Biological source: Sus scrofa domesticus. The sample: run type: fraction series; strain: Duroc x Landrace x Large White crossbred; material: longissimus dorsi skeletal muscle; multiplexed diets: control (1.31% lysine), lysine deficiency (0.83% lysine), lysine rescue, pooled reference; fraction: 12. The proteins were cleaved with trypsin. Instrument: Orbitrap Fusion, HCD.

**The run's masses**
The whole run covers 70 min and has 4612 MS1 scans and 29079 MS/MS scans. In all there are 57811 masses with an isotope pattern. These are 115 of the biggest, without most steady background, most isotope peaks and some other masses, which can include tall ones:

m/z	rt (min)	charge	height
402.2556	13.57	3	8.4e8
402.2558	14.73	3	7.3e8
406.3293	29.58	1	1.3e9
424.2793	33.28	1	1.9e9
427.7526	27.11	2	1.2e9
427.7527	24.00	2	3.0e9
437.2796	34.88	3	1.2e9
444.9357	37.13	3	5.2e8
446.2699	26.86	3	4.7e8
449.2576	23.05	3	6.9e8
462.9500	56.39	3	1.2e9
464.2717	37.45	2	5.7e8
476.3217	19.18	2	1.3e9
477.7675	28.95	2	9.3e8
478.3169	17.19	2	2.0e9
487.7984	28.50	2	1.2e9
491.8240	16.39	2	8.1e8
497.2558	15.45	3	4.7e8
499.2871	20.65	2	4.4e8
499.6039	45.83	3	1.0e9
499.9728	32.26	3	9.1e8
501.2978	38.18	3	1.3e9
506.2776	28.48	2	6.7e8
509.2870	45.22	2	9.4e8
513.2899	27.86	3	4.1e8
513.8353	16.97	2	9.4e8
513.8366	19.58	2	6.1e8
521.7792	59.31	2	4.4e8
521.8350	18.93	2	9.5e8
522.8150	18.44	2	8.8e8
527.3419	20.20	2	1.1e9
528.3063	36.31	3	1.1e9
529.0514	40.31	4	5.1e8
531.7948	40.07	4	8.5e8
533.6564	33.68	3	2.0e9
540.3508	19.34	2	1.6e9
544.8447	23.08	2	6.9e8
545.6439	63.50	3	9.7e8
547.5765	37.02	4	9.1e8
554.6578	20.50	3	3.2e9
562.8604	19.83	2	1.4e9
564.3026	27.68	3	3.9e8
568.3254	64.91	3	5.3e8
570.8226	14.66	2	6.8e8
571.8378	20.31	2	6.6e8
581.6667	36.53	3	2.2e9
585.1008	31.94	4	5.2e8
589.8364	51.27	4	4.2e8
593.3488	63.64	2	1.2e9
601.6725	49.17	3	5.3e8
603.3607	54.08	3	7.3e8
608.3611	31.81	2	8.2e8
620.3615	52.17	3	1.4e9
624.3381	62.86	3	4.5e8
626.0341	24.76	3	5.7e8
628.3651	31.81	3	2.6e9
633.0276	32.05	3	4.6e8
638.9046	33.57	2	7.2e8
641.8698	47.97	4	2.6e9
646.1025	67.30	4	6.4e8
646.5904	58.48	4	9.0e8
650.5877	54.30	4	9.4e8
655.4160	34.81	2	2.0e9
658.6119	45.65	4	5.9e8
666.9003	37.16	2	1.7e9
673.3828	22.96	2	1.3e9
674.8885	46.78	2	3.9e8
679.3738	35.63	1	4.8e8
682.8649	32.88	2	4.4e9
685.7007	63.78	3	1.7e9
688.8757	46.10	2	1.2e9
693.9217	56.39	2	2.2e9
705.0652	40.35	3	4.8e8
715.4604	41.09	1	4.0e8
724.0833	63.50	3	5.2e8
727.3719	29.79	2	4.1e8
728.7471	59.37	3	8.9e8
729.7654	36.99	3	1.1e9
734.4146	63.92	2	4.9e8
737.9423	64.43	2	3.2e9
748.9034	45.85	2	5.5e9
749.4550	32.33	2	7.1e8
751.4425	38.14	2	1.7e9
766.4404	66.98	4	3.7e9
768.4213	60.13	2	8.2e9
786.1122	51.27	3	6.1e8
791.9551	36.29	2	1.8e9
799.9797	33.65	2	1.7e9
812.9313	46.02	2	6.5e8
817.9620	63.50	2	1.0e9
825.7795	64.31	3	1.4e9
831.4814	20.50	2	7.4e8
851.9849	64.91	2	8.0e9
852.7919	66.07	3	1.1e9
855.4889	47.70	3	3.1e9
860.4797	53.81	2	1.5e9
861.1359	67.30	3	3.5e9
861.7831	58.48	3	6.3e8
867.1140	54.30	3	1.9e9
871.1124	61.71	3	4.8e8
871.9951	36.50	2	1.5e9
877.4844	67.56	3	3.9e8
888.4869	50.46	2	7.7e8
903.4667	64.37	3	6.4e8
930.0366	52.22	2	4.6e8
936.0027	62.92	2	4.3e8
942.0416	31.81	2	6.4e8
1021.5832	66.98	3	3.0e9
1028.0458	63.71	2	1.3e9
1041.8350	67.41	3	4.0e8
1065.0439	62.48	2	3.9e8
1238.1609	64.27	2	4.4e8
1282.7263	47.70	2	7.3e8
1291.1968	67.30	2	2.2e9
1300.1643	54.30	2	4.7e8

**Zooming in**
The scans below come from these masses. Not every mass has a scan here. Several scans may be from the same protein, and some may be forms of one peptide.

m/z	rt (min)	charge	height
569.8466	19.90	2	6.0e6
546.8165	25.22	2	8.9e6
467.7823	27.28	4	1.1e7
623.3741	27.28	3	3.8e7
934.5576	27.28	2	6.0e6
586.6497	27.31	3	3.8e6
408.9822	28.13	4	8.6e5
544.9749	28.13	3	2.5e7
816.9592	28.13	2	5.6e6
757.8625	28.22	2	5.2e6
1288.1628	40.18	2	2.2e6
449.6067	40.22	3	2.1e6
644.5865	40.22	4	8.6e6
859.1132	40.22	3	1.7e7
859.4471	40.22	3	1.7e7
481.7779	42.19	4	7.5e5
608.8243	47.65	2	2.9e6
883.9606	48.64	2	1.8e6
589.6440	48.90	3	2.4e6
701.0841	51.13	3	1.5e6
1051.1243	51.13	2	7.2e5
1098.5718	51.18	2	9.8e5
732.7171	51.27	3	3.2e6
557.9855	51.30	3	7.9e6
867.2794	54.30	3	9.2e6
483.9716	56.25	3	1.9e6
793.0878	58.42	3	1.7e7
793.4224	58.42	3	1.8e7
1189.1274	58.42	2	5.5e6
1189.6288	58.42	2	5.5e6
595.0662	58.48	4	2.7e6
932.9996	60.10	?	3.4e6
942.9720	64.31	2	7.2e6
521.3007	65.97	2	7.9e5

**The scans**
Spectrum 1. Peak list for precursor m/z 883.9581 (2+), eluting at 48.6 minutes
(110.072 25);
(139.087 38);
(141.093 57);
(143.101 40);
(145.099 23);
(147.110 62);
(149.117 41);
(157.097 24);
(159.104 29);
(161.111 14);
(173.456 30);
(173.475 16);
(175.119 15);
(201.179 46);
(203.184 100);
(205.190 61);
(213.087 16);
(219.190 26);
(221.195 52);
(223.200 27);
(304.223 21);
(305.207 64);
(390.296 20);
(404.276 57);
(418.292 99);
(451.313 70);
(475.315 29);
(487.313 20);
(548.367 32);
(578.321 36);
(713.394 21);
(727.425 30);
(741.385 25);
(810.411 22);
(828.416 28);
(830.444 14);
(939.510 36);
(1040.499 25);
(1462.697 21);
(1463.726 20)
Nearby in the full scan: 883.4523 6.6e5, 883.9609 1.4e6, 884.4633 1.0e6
Assignment: [iTRAQ8plex]-IC[Carbamidomethyl]YSPDFEK[iTRAQ8plex] [50%]; alternatively [iTRAQ8plex]-LC[Carbamidomethyl]YSPDFEK[iTRAQ8plex] [50%]
The sequence fits with Ile and with Leu.
Source protein: Glutathione S-transferase (A0A4X1TDH8)
Assigned peaks under the best match: 390.296 a(1); 418.292 b(1); 451.313 y(1); 578.321 b(2); 713.394 a(3); 727.425 y(3); 741.385 b(3); 810.411 b(4)-H2O; 828.416 b(4); 939.510 y(5); 1040.499 b(6)

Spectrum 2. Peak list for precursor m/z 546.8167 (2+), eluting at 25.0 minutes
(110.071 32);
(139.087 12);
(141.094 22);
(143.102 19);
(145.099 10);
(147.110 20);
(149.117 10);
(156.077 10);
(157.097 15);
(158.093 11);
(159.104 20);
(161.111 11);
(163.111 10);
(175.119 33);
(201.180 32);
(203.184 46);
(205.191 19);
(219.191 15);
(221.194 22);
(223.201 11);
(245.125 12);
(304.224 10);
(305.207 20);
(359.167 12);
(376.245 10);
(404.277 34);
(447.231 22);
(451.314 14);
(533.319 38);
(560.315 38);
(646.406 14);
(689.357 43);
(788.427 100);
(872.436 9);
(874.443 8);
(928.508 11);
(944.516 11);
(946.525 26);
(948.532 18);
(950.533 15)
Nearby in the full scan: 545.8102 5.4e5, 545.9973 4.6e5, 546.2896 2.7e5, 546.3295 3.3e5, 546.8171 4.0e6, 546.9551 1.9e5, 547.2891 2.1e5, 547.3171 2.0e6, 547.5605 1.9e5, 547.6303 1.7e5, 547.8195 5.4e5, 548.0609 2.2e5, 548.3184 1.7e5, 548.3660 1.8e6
Assignment: [iTRAQ8plex]-VEIANSR [95%]
Source protein: Junctophilin (JPH1, A0A8D1FWG6)
Assigned peaks: 158.093 y(1)-NH3; 175.119 y(1); 245.125 y(2)-NH3; 359.167 y(3)-NH3; 404.277 b(1); 447.231 y(4); 533.319 b(2); 560.315 y(5); 646.406 b(3); 689.357 y(6)

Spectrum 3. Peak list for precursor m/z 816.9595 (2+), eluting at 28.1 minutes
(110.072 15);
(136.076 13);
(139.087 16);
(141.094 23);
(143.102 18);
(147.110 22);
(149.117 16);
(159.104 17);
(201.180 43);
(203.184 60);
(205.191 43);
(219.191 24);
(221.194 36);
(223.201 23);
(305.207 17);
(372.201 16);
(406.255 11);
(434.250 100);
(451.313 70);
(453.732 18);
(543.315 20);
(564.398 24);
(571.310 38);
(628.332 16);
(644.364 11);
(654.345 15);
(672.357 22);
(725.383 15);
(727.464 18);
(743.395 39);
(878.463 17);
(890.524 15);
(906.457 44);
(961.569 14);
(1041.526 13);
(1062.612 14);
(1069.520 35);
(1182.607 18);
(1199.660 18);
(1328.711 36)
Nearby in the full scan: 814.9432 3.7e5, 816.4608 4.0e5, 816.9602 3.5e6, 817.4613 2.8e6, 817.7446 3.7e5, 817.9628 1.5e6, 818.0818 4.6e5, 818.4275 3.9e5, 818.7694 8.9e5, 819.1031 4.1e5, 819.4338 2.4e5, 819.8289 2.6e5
Assignment: [iTRAQ8plex]-EHTAYYIK[iTRAQ8plex] [99%]
Source protein: Cytochrome b-c1 complex subunit 1, mitochondrial (UQCRC1, A0A4X1T0P2)
Assigned peaks: 110.072 Imm-H; 136.076 Imm-Y; 372.201 b(4)^2+; 406.255 a(1); 434.250 b(1); 451.313 y(1); 453.732 b(5)^2+; 543.315 a(2); 564.398 y(2); 571.310 b(2); 644.364 a(3); 654.345 b(3)-H2O; 672.357 b(3); 725.383 b(4)-H2O; 727.464 y(3); 743.395 b(4); 878.463 a(5); 890.524 y(4); 906.457 b(5); 961.569 y(5); 1041.526 a(6); 1062.612 y(6); 1069.520 b(6); 1182.607 b(7); 1199.660 y(7)

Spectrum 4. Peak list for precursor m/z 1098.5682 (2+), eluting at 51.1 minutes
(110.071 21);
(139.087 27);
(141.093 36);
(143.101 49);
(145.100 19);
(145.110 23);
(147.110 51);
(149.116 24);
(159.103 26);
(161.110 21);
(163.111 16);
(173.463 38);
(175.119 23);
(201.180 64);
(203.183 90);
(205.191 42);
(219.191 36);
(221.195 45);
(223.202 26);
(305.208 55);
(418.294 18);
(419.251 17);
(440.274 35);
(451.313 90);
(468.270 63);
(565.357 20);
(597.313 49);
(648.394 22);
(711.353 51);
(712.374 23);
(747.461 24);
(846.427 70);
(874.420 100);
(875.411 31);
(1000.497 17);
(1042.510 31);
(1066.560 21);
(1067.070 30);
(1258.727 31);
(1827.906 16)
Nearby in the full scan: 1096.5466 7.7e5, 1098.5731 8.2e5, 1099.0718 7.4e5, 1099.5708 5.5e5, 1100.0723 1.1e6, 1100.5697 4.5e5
Assignment: [iTRAQ8plex]-YEGGYPALTEVM[Oxidation]NK[iTRAQ8plex] [99%]
Source protein: Nipsnap homolog 2 (NIPSNAP2, A0A8D0UQL2)
Assigned peaks: 305.208 tag ion; 440.274 a(1); 451.313 y(1); 468.270 b(1); 565.357 y(2); 597.313 b(2); 648.394 y(3)-CH4SO; 711.353 b(4); 747.461 y(4)-CH4SO; 846.427 a(5); 874.420 b(5); 1042.510 b(7); 1066.560 p-CH4SO^2+; 1067.070 p-CH4SO^2+ isotope

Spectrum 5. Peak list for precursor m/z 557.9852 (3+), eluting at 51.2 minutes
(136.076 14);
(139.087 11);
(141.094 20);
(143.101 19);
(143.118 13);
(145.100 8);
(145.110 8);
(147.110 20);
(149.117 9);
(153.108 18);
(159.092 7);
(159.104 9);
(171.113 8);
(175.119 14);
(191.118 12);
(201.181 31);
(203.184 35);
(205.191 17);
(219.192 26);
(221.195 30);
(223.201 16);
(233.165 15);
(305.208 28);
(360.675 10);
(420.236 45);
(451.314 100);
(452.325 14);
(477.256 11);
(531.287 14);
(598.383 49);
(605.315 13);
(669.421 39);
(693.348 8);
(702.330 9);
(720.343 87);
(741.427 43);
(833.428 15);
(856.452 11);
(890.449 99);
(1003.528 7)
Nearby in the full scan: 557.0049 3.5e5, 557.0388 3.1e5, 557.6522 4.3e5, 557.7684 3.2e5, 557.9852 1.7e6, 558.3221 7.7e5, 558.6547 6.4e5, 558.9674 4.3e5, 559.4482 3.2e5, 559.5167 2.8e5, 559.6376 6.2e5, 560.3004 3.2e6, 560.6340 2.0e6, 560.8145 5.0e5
Assignment: unassigned

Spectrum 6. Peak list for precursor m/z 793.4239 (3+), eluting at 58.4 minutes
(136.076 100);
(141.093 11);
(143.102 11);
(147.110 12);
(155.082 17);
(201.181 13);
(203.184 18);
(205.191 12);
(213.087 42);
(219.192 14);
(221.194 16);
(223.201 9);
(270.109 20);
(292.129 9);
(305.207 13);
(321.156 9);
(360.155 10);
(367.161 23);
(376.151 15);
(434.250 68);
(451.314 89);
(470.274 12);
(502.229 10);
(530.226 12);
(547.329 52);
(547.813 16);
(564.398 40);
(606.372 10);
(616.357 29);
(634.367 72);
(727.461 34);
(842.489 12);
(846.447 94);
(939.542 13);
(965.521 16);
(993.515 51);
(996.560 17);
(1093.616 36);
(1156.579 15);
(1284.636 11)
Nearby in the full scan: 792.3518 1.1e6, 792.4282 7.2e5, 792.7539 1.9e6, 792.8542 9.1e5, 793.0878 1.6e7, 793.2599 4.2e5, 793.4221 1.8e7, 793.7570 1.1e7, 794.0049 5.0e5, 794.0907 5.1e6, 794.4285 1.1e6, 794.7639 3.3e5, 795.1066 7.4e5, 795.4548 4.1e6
Assignment: [iTRAQ8plex]-ELSPDFYQPGPDYIK[iTRAQ8plex] selected as M+1 [99%]
Source protein: Junctophilin (JPH1, A0A8D1FWG6)
Assigned peaks: 136.076 Imm-Y; 155.082 int PG; 213.087 int PD; 270.109 int GPD; 292.129 int YQ; 360.155 int PDF; 367.161 int PGPD; 376.151 int PDY; 434.250 b(1); 451.314 y(1); 470.274 y(5)^2+; 530.226 int PGPDY; 564.398 y(2); 606.372 a(3); 616.357 b(3)-H2O; 634.367 b(3); 727.461 y(3); 842.489 y(4); 846.447 b(5); 939.542 y(5); 965.521 a(6); 993.515 b(6); 996.560 y(6); 1093.616 y(7); 1156.579 b(7); 1284.636 b(8)

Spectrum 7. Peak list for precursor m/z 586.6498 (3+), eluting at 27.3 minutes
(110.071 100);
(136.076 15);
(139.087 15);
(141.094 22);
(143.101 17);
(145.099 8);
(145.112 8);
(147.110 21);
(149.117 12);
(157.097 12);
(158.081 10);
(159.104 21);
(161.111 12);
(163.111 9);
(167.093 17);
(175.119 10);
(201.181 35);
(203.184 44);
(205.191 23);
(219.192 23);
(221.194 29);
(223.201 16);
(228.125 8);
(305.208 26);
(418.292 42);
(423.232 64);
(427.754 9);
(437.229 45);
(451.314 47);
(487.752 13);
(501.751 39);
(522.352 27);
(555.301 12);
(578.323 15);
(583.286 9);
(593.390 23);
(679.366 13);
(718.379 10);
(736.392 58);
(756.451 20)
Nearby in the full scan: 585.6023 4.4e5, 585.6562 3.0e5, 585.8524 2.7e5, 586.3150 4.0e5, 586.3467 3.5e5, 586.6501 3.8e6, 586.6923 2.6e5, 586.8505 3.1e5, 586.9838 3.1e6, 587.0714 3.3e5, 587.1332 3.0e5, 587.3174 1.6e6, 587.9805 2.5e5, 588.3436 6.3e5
Assignment: [iTRAQ8plex]-LC[Carbamidomethyl]TGHEYAAK[iTRAQ8plex] [99%]
Source protein: calcium/calmodulin-dependent protein kinase (CAMK2B, A0A4X1UEX0)
Assigned peaks: 110.071 Imm-H; 136.076 Imm-Y; 418.292 b(1); 437.229 b(5)^2+; 451.314 y(1); 501.751 b(6)^2+; 522.352 y(2); 578.323 b(2); 583.286 b(7)^2+; 593.390 y(3); 679.366 b(3); 718.379 b(4)-H2O; 736.392 b(4); 756.451 y(4)

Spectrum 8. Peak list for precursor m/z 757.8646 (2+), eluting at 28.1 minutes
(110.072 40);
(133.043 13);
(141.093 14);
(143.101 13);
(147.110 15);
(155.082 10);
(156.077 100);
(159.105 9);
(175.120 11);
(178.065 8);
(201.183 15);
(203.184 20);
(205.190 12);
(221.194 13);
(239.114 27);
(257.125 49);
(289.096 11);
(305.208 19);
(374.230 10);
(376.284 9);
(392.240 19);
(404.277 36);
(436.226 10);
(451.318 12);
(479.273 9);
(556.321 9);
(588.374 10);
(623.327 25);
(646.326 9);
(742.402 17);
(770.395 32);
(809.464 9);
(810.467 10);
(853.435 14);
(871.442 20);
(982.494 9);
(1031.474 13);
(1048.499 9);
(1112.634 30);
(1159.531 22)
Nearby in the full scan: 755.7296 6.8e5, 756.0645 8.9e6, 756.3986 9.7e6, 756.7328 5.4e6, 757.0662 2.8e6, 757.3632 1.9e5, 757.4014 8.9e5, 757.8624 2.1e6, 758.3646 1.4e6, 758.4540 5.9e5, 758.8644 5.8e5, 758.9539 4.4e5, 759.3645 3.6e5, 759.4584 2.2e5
Assignment: [iTRAQ8plex]-SSSGFTC[Carbamidomethyl]QVTH [99%]
Source protein: Ig lambda chain C region (P01846)
Assigned peaks: 110.072 Imm-H; 133.043 Imm-C(cam); 156.077 y(1); 239.114 y(2)-H2O; 257.125 y(2); 289.096 int C[Carbamidomethyl]Q; 392.240 b(1); 479.273 b(2); 623.327 b(4); 742.402 a(5); 770.395 b(5); 853.435 b(6)-H2O; 871.442 b(6); 1031.474 b(7); 1159.531 b(8)

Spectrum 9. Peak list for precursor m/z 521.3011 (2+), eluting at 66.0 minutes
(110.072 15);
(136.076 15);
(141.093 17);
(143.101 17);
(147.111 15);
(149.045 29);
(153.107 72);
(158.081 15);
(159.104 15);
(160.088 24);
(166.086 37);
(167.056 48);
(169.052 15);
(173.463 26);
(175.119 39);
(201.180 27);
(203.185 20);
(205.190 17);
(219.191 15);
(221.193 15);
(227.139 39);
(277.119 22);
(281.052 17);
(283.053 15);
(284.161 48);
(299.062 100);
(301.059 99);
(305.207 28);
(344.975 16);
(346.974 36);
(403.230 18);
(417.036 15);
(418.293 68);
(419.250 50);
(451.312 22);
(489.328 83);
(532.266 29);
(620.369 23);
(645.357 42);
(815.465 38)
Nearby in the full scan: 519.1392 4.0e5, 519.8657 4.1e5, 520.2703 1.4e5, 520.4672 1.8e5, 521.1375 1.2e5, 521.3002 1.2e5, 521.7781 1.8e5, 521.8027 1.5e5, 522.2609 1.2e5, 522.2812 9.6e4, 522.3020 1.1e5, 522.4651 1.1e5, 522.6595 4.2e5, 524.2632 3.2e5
Assignment: [Acetyl]-ALGLIEVER [99%]
Source protein: Thiamine-triphosphatase (A0A8D0J9Q7)
Assigned peaks: 175.119 y(1); 227.139 b(2); 284.161 b(3); 403.230 y(3); 645.357 y(5); 815.465 y(7)

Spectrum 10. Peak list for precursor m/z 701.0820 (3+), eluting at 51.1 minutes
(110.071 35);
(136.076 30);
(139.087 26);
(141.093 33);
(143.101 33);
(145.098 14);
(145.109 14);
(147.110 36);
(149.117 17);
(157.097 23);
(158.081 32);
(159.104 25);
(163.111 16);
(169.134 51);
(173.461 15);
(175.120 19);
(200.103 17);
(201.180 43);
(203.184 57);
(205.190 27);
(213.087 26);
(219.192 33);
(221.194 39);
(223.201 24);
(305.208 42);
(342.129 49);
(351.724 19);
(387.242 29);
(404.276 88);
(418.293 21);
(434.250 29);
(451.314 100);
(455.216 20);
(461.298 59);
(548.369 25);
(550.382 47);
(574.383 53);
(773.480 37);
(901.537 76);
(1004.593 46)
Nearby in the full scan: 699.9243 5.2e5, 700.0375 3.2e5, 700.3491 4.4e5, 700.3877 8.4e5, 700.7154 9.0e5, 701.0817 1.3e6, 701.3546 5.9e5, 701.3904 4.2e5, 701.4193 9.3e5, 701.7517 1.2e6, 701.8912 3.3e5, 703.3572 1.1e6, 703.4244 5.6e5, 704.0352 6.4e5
Assignment: [iTRAQ8plex]-VGLQAQPVPDEIVK[iTRAQ8plex] [99%]
Source protein: Ankyrin 3 (A0A8D0NUY2)
Assigned peaks: 305.208 tag ion; 342.129 int PDE; 404.276 b(1); 451.314 y(1); 461.298 b(2); 550.382 y(2); 574.383 b(3); 773.480 b(5); 901.537 b(6); 1004.593 y(6)

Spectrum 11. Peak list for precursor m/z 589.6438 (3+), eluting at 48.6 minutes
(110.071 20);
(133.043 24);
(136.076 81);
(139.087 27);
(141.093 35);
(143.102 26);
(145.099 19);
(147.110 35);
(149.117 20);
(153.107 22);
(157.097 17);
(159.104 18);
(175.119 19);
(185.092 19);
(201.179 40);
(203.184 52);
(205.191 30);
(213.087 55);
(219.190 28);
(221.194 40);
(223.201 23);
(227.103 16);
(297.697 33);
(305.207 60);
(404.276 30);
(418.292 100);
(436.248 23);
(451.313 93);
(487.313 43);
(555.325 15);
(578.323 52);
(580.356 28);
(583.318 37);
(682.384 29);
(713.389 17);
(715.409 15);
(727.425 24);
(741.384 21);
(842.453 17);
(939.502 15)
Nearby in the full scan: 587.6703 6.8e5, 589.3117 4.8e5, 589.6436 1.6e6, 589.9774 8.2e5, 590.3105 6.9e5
Assignment: [iTRAQ8plex]-IC[Carbamidomethyl]YSPDFEK[iTRAQ8plex] [50%]; alternatively [iTRAQ8plex]-LC[Carbamidomethyl]YSPDFEK[iTRAQ8plex] [50%]
The sequence fits with Ile and with Leu.
Source protein: Glutathione S-transferase (A0A4X1TDH8)
Assigned peaks under the best match: 133.043 Imm-C(cam); 136.076 Imm-Y; 418.292 b(1); 451.313 y(1); 578.323 b(2); 580.356 y(2); 713.389 a(3); 727.425 y(3); 741.384 b(3); 842.453 y(4); 939.502 y(5)

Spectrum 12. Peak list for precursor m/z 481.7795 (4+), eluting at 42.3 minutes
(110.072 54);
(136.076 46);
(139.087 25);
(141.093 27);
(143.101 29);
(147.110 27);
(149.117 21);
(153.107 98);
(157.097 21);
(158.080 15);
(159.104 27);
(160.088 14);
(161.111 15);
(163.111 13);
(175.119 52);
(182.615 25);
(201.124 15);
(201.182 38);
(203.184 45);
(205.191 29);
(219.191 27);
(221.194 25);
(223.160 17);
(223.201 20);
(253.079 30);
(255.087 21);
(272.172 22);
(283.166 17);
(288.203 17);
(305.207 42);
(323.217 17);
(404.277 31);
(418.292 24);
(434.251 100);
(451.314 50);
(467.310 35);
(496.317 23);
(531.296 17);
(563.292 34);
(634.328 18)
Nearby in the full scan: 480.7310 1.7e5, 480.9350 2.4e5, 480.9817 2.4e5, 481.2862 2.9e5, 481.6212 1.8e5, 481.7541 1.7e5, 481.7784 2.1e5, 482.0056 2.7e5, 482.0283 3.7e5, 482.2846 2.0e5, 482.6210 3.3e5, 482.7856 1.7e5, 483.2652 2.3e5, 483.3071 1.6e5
Assignment: [iTRAQ8plex]-EEAADLSSLK[iTRAQ8plex]PR [98%]
Source protein: Peroxiredoxin-like 2A (PRXL2A, A0A4X1SGY1)
Assigned peaks: 175.119 y(1); 272.172 y(2); 434.251 b(1); 496.317 y(6)^2+; 563.292 b(2); 634.328 b(3)

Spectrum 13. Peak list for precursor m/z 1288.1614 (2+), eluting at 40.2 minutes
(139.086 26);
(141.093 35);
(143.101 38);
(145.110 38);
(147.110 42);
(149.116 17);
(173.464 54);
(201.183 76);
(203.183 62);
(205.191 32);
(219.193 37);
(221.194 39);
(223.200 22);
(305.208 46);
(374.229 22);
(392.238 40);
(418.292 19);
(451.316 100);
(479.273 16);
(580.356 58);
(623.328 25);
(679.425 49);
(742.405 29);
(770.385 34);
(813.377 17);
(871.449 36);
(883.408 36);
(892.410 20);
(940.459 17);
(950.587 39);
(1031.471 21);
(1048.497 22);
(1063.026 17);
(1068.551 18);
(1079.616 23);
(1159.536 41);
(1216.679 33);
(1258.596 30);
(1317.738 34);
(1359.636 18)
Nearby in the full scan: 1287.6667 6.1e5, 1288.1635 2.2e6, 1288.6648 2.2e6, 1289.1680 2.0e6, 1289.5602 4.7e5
Compared with scan 8, the neutral mass is about 1060.59 Da heavier. Recurring here: that scan's b(1), b(2), b(4), b(5), b(6), b(7) and b(8). Shifted by that mass: scan 8's y(1) to 1216.679 (y(8) here), y(2) to 1317.738 (y(9) here).
Assignment: [iTRAQ8plex]-SSSGFTC[Carbamidomethyl]QVTHEGTIVEK[iTRAQ8plex] [99%]
Source protein: Ig lambda chain C region (P01846)
Assigned peaks: 392.238 b(1); 451.316 y(1); 479.273 b(2); 580.356 y(2); 623.328 b(4); 679.425 y(3); 770.385 b(5); 813.377 b(12)^2+; 871.449 b(6); 883.408 b(14)-H2O^2+; 892.410 b(14)^2+; 950.587 y(6); 1031.471 b(7); 1079.616 y(7); 1159.536 b(8); 1216.679 y(8); 1258.596 b(9); 1317.738 y(9); 1359.636 b(10)

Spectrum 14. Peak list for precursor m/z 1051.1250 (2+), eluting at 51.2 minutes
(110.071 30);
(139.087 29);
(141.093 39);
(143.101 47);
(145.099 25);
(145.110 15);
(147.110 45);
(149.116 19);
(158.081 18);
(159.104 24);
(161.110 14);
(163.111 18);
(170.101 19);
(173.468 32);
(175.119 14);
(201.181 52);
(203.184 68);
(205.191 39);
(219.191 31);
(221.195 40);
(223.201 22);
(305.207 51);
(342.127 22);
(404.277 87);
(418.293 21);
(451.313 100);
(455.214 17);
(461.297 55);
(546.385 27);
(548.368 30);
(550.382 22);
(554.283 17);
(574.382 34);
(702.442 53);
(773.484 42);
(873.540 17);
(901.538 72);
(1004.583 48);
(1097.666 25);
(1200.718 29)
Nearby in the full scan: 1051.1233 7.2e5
Same neutral mass as scan 10, in a different charge state and at about the same time. The peaks in common include that scan's b(1), b(2), b(3), b(5), b(6), y(1), y(2) and y(6).
Assignment: [iTRAQ8plex]-VGLQAQPVPDEIVK[iTRAQ8plex] [99%]
Source protein: Ankyrin 3 (A0A8D0NUY2)
Assigned peaks: 342.127 int PDE; 404.277 b(1); 451.313 y(1); 455.214 int PDEI; 461.297 b(2); 546.385 a(3); 550.382 y(2); 574.382 b(3); 702.442 b(4); 773.484 b(5); 873.540 a(6); 901.538 b(6); 1004.583 y(6); 1097.666 b(8); 1200.718 y(8)

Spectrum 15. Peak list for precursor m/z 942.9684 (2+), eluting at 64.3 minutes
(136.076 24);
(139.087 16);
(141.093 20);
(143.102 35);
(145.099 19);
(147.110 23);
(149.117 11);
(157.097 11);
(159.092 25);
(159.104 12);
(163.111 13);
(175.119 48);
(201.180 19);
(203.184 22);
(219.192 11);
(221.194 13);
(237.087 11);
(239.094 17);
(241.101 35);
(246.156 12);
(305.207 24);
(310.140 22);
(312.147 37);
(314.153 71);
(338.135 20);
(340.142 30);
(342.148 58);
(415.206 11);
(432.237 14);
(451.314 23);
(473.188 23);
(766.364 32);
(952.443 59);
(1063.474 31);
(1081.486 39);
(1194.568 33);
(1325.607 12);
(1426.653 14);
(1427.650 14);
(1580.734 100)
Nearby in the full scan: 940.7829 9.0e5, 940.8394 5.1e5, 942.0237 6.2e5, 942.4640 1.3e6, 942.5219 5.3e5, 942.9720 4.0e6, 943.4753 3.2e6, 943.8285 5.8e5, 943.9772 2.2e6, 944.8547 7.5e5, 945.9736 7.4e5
Assignment: [iTRAQ8plex]-PGTMIEWGNYWAR [99%]
Source protein: Nipsnap homolog 2 (NIPSNAP2, A0A8D0UQL2)
Assigned peaks: 136.076 Imm-Y; 159.092 Imm-W; 175.119 y(1); 246.156 y(2); 415.206 y(3)-NH3; 432.237 y(3); 766.364 y(6); 952.443 y(7); 1063.474 y(8)-H2O; 1081.486 y(8); 1194.568 y(9); 1325.607 y(10); 1426.653 y(11); 1427.650 y(11) isotope

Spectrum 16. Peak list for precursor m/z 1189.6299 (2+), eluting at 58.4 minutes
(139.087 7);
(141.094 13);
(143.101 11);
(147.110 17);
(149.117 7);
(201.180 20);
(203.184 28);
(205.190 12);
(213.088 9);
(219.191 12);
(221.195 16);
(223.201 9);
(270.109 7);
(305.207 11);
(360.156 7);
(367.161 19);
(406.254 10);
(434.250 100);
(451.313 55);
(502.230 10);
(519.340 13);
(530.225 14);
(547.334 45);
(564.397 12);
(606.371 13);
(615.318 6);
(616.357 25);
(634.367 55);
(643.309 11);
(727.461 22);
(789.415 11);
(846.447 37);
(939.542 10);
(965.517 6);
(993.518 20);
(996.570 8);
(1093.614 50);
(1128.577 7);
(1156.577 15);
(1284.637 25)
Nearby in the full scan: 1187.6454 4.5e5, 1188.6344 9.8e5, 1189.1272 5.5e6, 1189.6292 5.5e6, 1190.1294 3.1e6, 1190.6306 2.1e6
Assignment: [iTRAQ8plex]-ELSPDFYQPGPDYIK[iTRAQ8plex] selected as M+1 [99%]
Source protein: Junctophilin (JPH1, A0A8D1FWG6)
Assigned peaks: 213.088 int PD; 270.109 int GPD; 360.156 int PDF; 367.161 int PGPD; 406.254 a(1); 434.250 b(1); 451.313 y(1); 519.340 a(2); 530.225 int PGPDY; 547.334 b(2); 564.397 y(2); 606.371 a(3); 616.357 b(3)-H2O; 634.367 b(3); 643.309 int PGPDYI; 727.461 y(3); 846.447 b(5); 939.542 y(5); 965.517 a(6); 993.518 b(6); 996.570 y(6); 1093.614 y(7); 1128.577 a(7); 1156.577 b(7); 1284.637 b(8)

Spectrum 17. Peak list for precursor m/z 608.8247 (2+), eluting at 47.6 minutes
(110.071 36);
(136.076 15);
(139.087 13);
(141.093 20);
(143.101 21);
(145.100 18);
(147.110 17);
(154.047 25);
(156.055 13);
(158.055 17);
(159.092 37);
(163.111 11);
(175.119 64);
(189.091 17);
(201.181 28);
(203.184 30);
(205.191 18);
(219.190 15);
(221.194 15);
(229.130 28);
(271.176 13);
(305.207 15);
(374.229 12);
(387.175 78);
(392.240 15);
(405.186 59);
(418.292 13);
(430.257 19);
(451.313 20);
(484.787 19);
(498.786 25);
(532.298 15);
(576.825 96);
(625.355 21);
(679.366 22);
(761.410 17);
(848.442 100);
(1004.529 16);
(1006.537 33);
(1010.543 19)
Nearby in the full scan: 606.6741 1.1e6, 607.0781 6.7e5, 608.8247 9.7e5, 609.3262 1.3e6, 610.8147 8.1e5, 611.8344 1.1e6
Assignment: [iTRAQ8plex]-SGM[Oxidation]FWLR [90%]
Source protein: Cytochrome b-c1 complex subunit 1, mitochondrial (UQCRC1, A0A4X1T0P2)
Assigned peaks: 159.092 Imm-W; 175.119 y(1); 271.176 y(2)-NH3; 392.240 b(1); 576.825 p-CH4SO^2+; 761.410 y(6)-CH4SO

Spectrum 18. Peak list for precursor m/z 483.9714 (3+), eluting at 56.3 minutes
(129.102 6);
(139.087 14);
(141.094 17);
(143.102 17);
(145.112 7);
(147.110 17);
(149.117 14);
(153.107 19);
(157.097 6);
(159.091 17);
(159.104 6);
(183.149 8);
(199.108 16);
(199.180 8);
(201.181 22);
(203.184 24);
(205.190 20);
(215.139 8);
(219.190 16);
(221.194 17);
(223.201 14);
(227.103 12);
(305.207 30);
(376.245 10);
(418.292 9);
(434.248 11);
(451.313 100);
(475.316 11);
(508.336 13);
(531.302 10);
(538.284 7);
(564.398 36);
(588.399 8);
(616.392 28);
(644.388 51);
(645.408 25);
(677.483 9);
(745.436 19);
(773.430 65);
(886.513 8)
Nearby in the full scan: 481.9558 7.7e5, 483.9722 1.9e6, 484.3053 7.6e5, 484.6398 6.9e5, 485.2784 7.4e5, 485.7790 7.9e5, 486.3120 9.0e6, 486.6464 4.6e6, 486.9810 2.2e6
Assignment: [iTRAQ8plex]-EIPEILK[iTRAQ8plex] [60%]; alternatively [iTRAQ8plex]-EPIEILK[iTRAQ8plex] [5%]
These differ by one swap of neighbours.
Source protein: Glutathione S-transferase (A0A4X1TDH8), if the peptide is right
Assigned peaks under the best match: 199.108 int PE-CO; 227.103 int PE; 434.248 b(1); 451.313 y(1); 564.398 y(2); 616.392 a(3); 644.388 b(3); 677.483 y(3); 745.436 a(4); 773.430 b(4); 886.513 b(5)

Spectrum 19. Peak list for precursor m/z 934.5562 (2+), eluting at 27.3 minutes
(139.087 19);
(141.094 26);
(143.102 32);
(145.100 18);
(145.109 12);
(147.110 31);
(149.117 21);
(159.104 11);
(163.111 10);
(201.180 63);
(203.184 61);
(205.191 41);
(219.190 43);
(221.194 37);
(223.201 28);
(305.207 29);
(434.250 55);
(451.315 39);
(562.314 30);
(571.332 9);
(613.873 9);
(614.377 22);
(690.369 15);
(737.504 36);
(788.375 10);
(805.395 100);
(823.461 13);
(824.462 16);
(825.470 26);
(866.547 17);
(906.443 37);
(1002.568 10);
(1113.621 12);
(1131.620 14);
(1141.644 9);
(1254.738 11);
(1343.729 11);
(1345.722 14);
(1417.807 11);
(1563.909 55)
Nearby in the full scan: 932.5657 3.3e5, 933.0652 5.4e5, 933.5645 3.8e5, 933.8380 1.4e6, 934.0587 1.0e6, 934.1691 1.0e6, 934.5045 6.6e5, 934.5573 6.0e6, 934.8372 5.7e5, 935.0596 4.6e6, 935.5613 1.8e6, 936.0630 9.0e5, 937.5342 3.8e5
Assignment: [iTRAQ8plex]-K[iTRAQ8plex]ETSSLYK[iTRAQ8plex] [99%]
Source protein: Nipsnap homolog 2 (NIPSNAP2, A0A8D0UQL2)
Assigned peaks: 451.315 y(1); 571.332 b(5)^2+; 614.377 y(2); 737.504 b(1); 866.547 b(2); 1002.568 y(6); 1131.620 y(7); 1141.644 b(5); 1254.738 b(6); 1417.807 b(7)

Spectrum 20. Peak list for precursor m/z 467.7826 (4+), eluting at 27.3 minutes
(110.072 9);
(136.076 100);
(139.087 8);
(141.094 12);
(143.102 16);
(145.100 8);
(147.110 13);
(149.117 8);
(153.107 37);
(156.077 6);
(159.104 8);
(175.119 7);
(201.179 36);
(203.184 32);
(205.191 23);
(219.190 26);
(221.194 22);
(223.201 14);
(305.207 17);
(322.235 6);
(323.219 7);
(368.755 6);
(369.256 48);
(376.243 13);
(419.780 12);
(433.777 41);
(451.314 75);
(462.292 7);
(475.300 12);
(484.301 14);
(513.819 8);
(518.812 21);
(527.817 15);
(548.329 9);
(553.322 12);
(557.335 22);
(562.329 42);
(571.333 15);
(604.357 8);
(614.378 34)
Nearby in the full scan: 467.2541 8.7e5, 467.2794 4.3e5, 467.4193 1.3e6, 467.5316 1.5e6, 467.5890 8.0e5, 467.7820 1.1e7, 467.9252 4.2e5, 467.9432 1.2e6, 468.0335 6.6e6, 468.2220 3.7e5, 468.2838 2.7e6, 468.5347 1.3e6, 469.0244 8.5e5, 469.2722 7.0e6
The same neutral mass as scan 19, at another charge and at about the same time. The peaks in common include that scan's b(5)^2+, y(1) and y(2).
Assignment: [iTRAQ8plex]-K[iTRAQ8plex]ETSSLYK[iTRAQ8plex] [99%]
Source protein: Nipsnap homolog 2 (NIPSNAP2, A0A8D0UQL2)
Assigned peaks: 136.076 Imm-Y; 305.207 tag ion; 369.256 b(1)^2+; 433.777 b(2)^2+; 451.314 y(1); 475.300 b(3)-H2O^2+; 484.301 b(3)^2+; 518.812 b(4)-H2O^2+; 527.817 b(4)^2+; 562.329 b(5)-H2O^2+; 571.333 b(5)^2+; 614.378 y(2)

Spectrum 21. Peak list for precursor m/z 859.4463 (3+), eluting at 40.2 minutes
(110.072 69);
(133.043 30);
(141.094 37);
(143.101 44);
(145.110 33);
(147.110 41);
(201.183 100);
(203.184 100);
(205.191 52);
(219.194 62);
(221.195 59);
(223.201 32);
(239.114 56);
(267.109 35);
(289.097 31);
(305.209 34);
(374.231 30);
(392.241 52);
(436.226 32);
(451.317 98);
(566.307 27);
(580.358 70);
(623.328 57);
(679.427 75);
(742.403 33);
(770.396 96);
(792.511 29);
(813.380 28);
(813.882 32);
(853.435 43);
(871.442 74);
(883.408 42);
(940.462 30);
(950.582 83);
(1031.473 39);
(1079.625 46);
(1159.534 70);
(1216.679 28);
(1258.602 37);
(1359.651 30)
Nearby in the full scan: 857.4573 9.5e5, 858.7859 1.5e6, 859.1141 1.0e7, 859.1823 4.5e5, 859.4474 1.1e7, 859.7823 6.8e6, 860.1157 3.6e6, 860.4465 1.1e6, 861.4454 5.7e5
Assignment: [iTRAQ8plex]-SSSGFTC[Carbamidomethyl]QVTHEGTIVEK[iTRAQ8plex] selected as M+1 [99%]
Source protein: Ig lambda chain C region (P01846)
Assigned peaks: 110.072 Imm-H; 133.043 Imm-C(cam); 239.114 int TH; 267.109 int HE; 289.097 int C[Carbamidomethyl]Q; 305.209 tag ion; 392.241 b(1); 451.317 y(1); 566.307 b(3); 580.358 y(2); 623.328 b(4); 679.427 y(3); 742.403 a(5); 770.396 b(5); 792.511 y(4); 813.380 b(12)^2+; 813.882 b(12)^2+ isotope; 853.435 p-NH3^3+; 871.442 b(6); 883.408 b(14)-H2O^2+; 950.582 y(6); 1031.473 b(7); 1079.625 y(7); 1159.534 b(8); 1216.679 y(8); 1258.602 b(9); 1359.651 b(10)

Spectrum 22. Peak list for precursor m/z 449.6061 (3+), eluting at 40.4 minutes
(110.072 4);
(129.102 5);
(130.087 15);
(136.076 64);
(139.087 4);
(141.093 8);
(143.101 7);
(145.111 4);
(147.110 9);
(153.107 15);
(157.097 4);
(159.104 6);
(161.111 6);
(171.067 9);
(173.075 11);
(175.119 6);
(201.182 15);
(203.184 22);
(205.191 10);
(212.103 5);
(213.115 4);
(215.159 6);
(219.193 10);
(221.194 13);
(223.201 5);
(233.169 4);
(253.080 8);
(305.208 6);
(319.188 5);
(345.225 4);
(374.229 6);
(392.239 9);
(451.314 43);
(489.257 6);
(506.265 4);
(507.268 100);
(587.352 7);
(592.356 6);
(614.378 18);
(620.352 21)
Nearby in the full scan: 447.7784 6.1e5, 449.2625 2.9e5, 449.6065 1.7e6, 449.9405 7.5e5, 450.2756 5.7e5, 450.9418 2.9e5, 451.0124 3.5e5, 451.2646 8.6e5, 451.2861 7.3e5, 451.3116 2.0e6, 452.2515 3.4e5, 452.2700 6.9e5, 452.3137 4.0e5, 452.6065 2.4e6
Assignment: not identified

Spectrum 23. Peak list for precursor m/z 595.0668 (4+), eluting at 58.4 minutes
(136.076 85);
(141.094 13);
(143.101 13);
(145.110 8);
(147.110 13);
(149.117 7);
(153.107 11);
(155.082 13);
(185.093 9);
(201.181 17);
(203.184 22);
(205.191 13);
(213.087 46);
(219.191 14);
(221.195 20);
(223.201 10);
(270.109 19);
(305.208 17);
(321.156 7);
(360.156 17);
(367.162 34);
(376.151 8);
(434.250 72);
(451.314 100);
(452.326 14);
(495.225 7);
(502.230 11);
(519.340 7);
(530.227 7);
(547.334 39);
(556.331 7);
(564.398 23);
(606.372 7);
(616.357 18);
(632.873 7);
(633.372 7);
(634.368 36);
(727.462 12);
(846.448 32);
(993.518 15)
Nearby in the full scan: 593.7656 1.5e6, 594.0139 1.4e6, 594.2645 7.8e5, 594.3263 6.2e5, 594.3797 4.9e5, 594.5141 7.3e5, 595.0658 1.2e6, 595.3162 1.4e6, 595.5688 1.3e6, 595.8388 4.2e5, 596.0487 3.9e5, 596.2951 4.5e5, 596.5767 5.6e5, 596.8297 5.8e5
Assignment: [iTRAQ8plex]-ELSPDFYQPGPDYIK[iTRAQ8plex] [99%]
Source protein: Junctophilin (JPH1, A0A8D1FWG6)
Assigned peaks: 136.076 Imm-Y; 155.082 int PG; 185.093 int SP; 213.087 int PD; 270.109 int GPD; 305.208 tag ion; 367.162 int PGPD; 376.151 int PDY; 434.250 b(1); 451.314 y(1); 519.340 a(2); 547.334 b(2); 564.398 y(2); 606.372 a(3); 616.357 b(3)-H2O; 634.368 b(3); 727.462 y(3); 846.448 b(5); 993.518 b(6)

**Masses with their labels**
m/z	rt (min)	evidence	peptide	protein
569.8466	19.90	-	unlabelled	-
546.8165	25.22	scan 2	[iTRAQ8plex]-VEIANSR	JPH1
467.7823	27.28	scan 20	[iTRAQ8plex]-K[iTRAQ8plex]ETSSLYK[iTRAQ8plex]	NIPSNAP2
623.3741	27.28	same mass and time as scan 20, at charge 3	[iTRAQ8plex]-K[iTRAQ8plex]ETSSLYK[iTRAQ8plex]	NIPSNAP2
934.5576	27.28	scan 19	[iTRAQ8plex]-K[iTRAQ8plex]ETSSLYK[iTRAQ8plex]	NIPSNAP2
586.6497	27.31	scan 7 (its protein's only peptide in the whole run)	[iTRAQ8plex]-LC[Carbamidomethyl]TGHEYAAK[iTRAQ8plex]	CAMK2B (rests on one peptide)
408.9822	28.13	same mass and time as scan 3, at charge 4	[iTRAQ8plex]-EHTAYYIK[iTRAQ8plex]	UQCRC1
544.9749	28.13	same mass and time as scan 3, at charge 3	[iTRAQ8plex]-EHTAYYIK[iTRAQ8plex]	UQCRC1
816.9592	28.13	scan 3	[iTRAQ8plex]-EHTAYYIK[iTRAQ8plex]	UQCRC1
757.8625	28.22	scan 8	[iTRAQ8plex]-SSSGFTC[Carbamidomethyl]QVTH	Ig lambda chain C region (P01846)
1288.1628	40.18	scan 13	[iTRAQ8plex]-SSSGFTC[Carbamidomethyl]QVTHEGTIVEK[iTRAQ8plex]	Ig lambda chain C region (P01846)
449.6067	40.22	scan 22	unlabelled	-
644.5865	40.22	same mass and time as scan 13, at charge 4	[iTRAQ8plex]-SSSGFTC[Carbamidomethyl]QVTHEGTIVEK[iTRAQ8plex]	Ig lambda chain C region (P01846)
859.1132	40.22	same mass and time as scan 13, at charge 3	[iTRAQ8plex]-SSSGFTC[Carbamidomethyl]QVTHEGTIVEK[iTRAQ8plex]	Ig lambda chain C region (P01846)
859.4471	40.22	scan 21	[iTRAQ8plex]-SSSGFTC[Carbamidomethyl]QVTHEGTIVEK[iTRAQ8plex] selected as M+1	Ig lambda chain C region (P01846)
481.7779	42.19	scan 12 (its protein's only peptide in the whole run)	[iTRAQ8plex]-EEAADLSSLK[iTRAQ8plex]PR	PRXL2A (rests on one peptide)
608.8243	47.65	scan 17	[iTRAQ8plex]-SGM[Oxidation]FWLR	UQCRC1
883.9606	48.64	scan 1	[iTRAQ8plex]-IC[Carbamidomethyl]YSPDFEK[iTRAQ8plex] (I or L uncertain)	Glutathione S-transferase (A0A4X1TDH8)
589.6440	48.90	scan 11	[iTRAQ8plex]-IC[Carbamidomethyl]YSPDFEK[iTRAQ8plex] (I or L uncertain)	Glutathione S-transferase (A0A4X1TDH8)
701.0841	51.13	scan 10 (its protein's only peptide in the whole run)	[iTRAQ8plex]-VGLQAQPVPDEIVK[iTRAQ8plex]	Ankyrin 3 (A0A8D0NUY2) (rests on one peptide)
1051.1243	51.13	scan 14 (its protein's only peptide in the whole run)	[iTRAQ8plex]-VGLQAQPVPDEIVK[iTRAQ8plex]	Ankyrin 3 (A0A8D0NUY2) (rests on one peptide)
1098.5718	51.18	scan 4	[iTRAQ8plex]-YEGGYPALTEVM[Oxidation]NK[iTRAQ8plex]	NIPSNAP2
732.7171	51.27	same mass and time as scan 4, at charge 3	[iTRAQ8plex]-YEGGYPALTEVM[Oxidation]NK[iTRAQ8plex]	NIPSNAP2
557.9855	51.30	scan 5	unlabelled	-
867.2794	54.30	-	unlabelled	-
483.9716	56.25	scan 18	[iTRAQ8plex]-EIPEILK[iTRAQ8plex] (uncertain)	Glutathione S-transferase (A0A4X1TDH8), if the peptide is right
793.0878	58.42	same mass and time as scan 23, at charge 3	[iTRAQ8plex]-ELSPDFYQPGPDYIK[iTRAQ8plex]	JPH1
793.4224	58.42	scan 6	[iTRAQ8plex]-ELSPDFYQPGPDYIK[iTRAQ8plex] selected as M+1	JPH1
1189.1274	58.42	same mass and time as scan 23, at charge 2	[iTRAQ8plex]-ELSPDFYQPGPDYIK[iTRAQ8plex]	JPH1
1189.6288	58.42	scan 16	[iTRAQ8plex]-ELSPDFYQPGPDYIK[iTRAQ8plex] selected as M+1	JPH1
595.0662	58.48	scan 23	[iTRAQ8plex]-ELSPDFYQPGPDYIK[iTRAQ8plex]	JPH1
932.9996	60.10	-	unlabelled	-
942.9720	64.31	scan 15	[iTRAQ8plex]-PGTMIEWGNYWAR	NIPSNAP2
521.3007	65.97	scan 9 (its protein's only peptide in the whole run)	[Acetyl]-ALGLIEVER	Thiamine-triphosphatase (A0A8D0J9Q7) (rests on one peptide)

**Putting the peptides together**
- Scans 2, 6, 16 and 23: 2 peptides of Junctophilin (JPH1, A0A8D1FWG6). These scans cover residues 374-380 and 411-425 of its 656 residues.
- Scans 3 and 17: 2 peptides of Cytochrome b-c1 complex subunit 1, mitochondrial (UQCRC1, A0A4X1T0P2). These scans cover residues 135-142 and 527-533 of its 534 residues.
- Scans 4, 15, 19 and 20: 3 peptides of Nipsnap homolog 2 (NIPSNAP2, A0A8D0UQL2). These scans cover residues 68-75, 130-143 and 196-208 of its 344 residues.
- Scans 8, 13 and 21: 2 peptides of Ig lambda chain C region (P01846). These scans cover residues 80-97 of its 105 residues.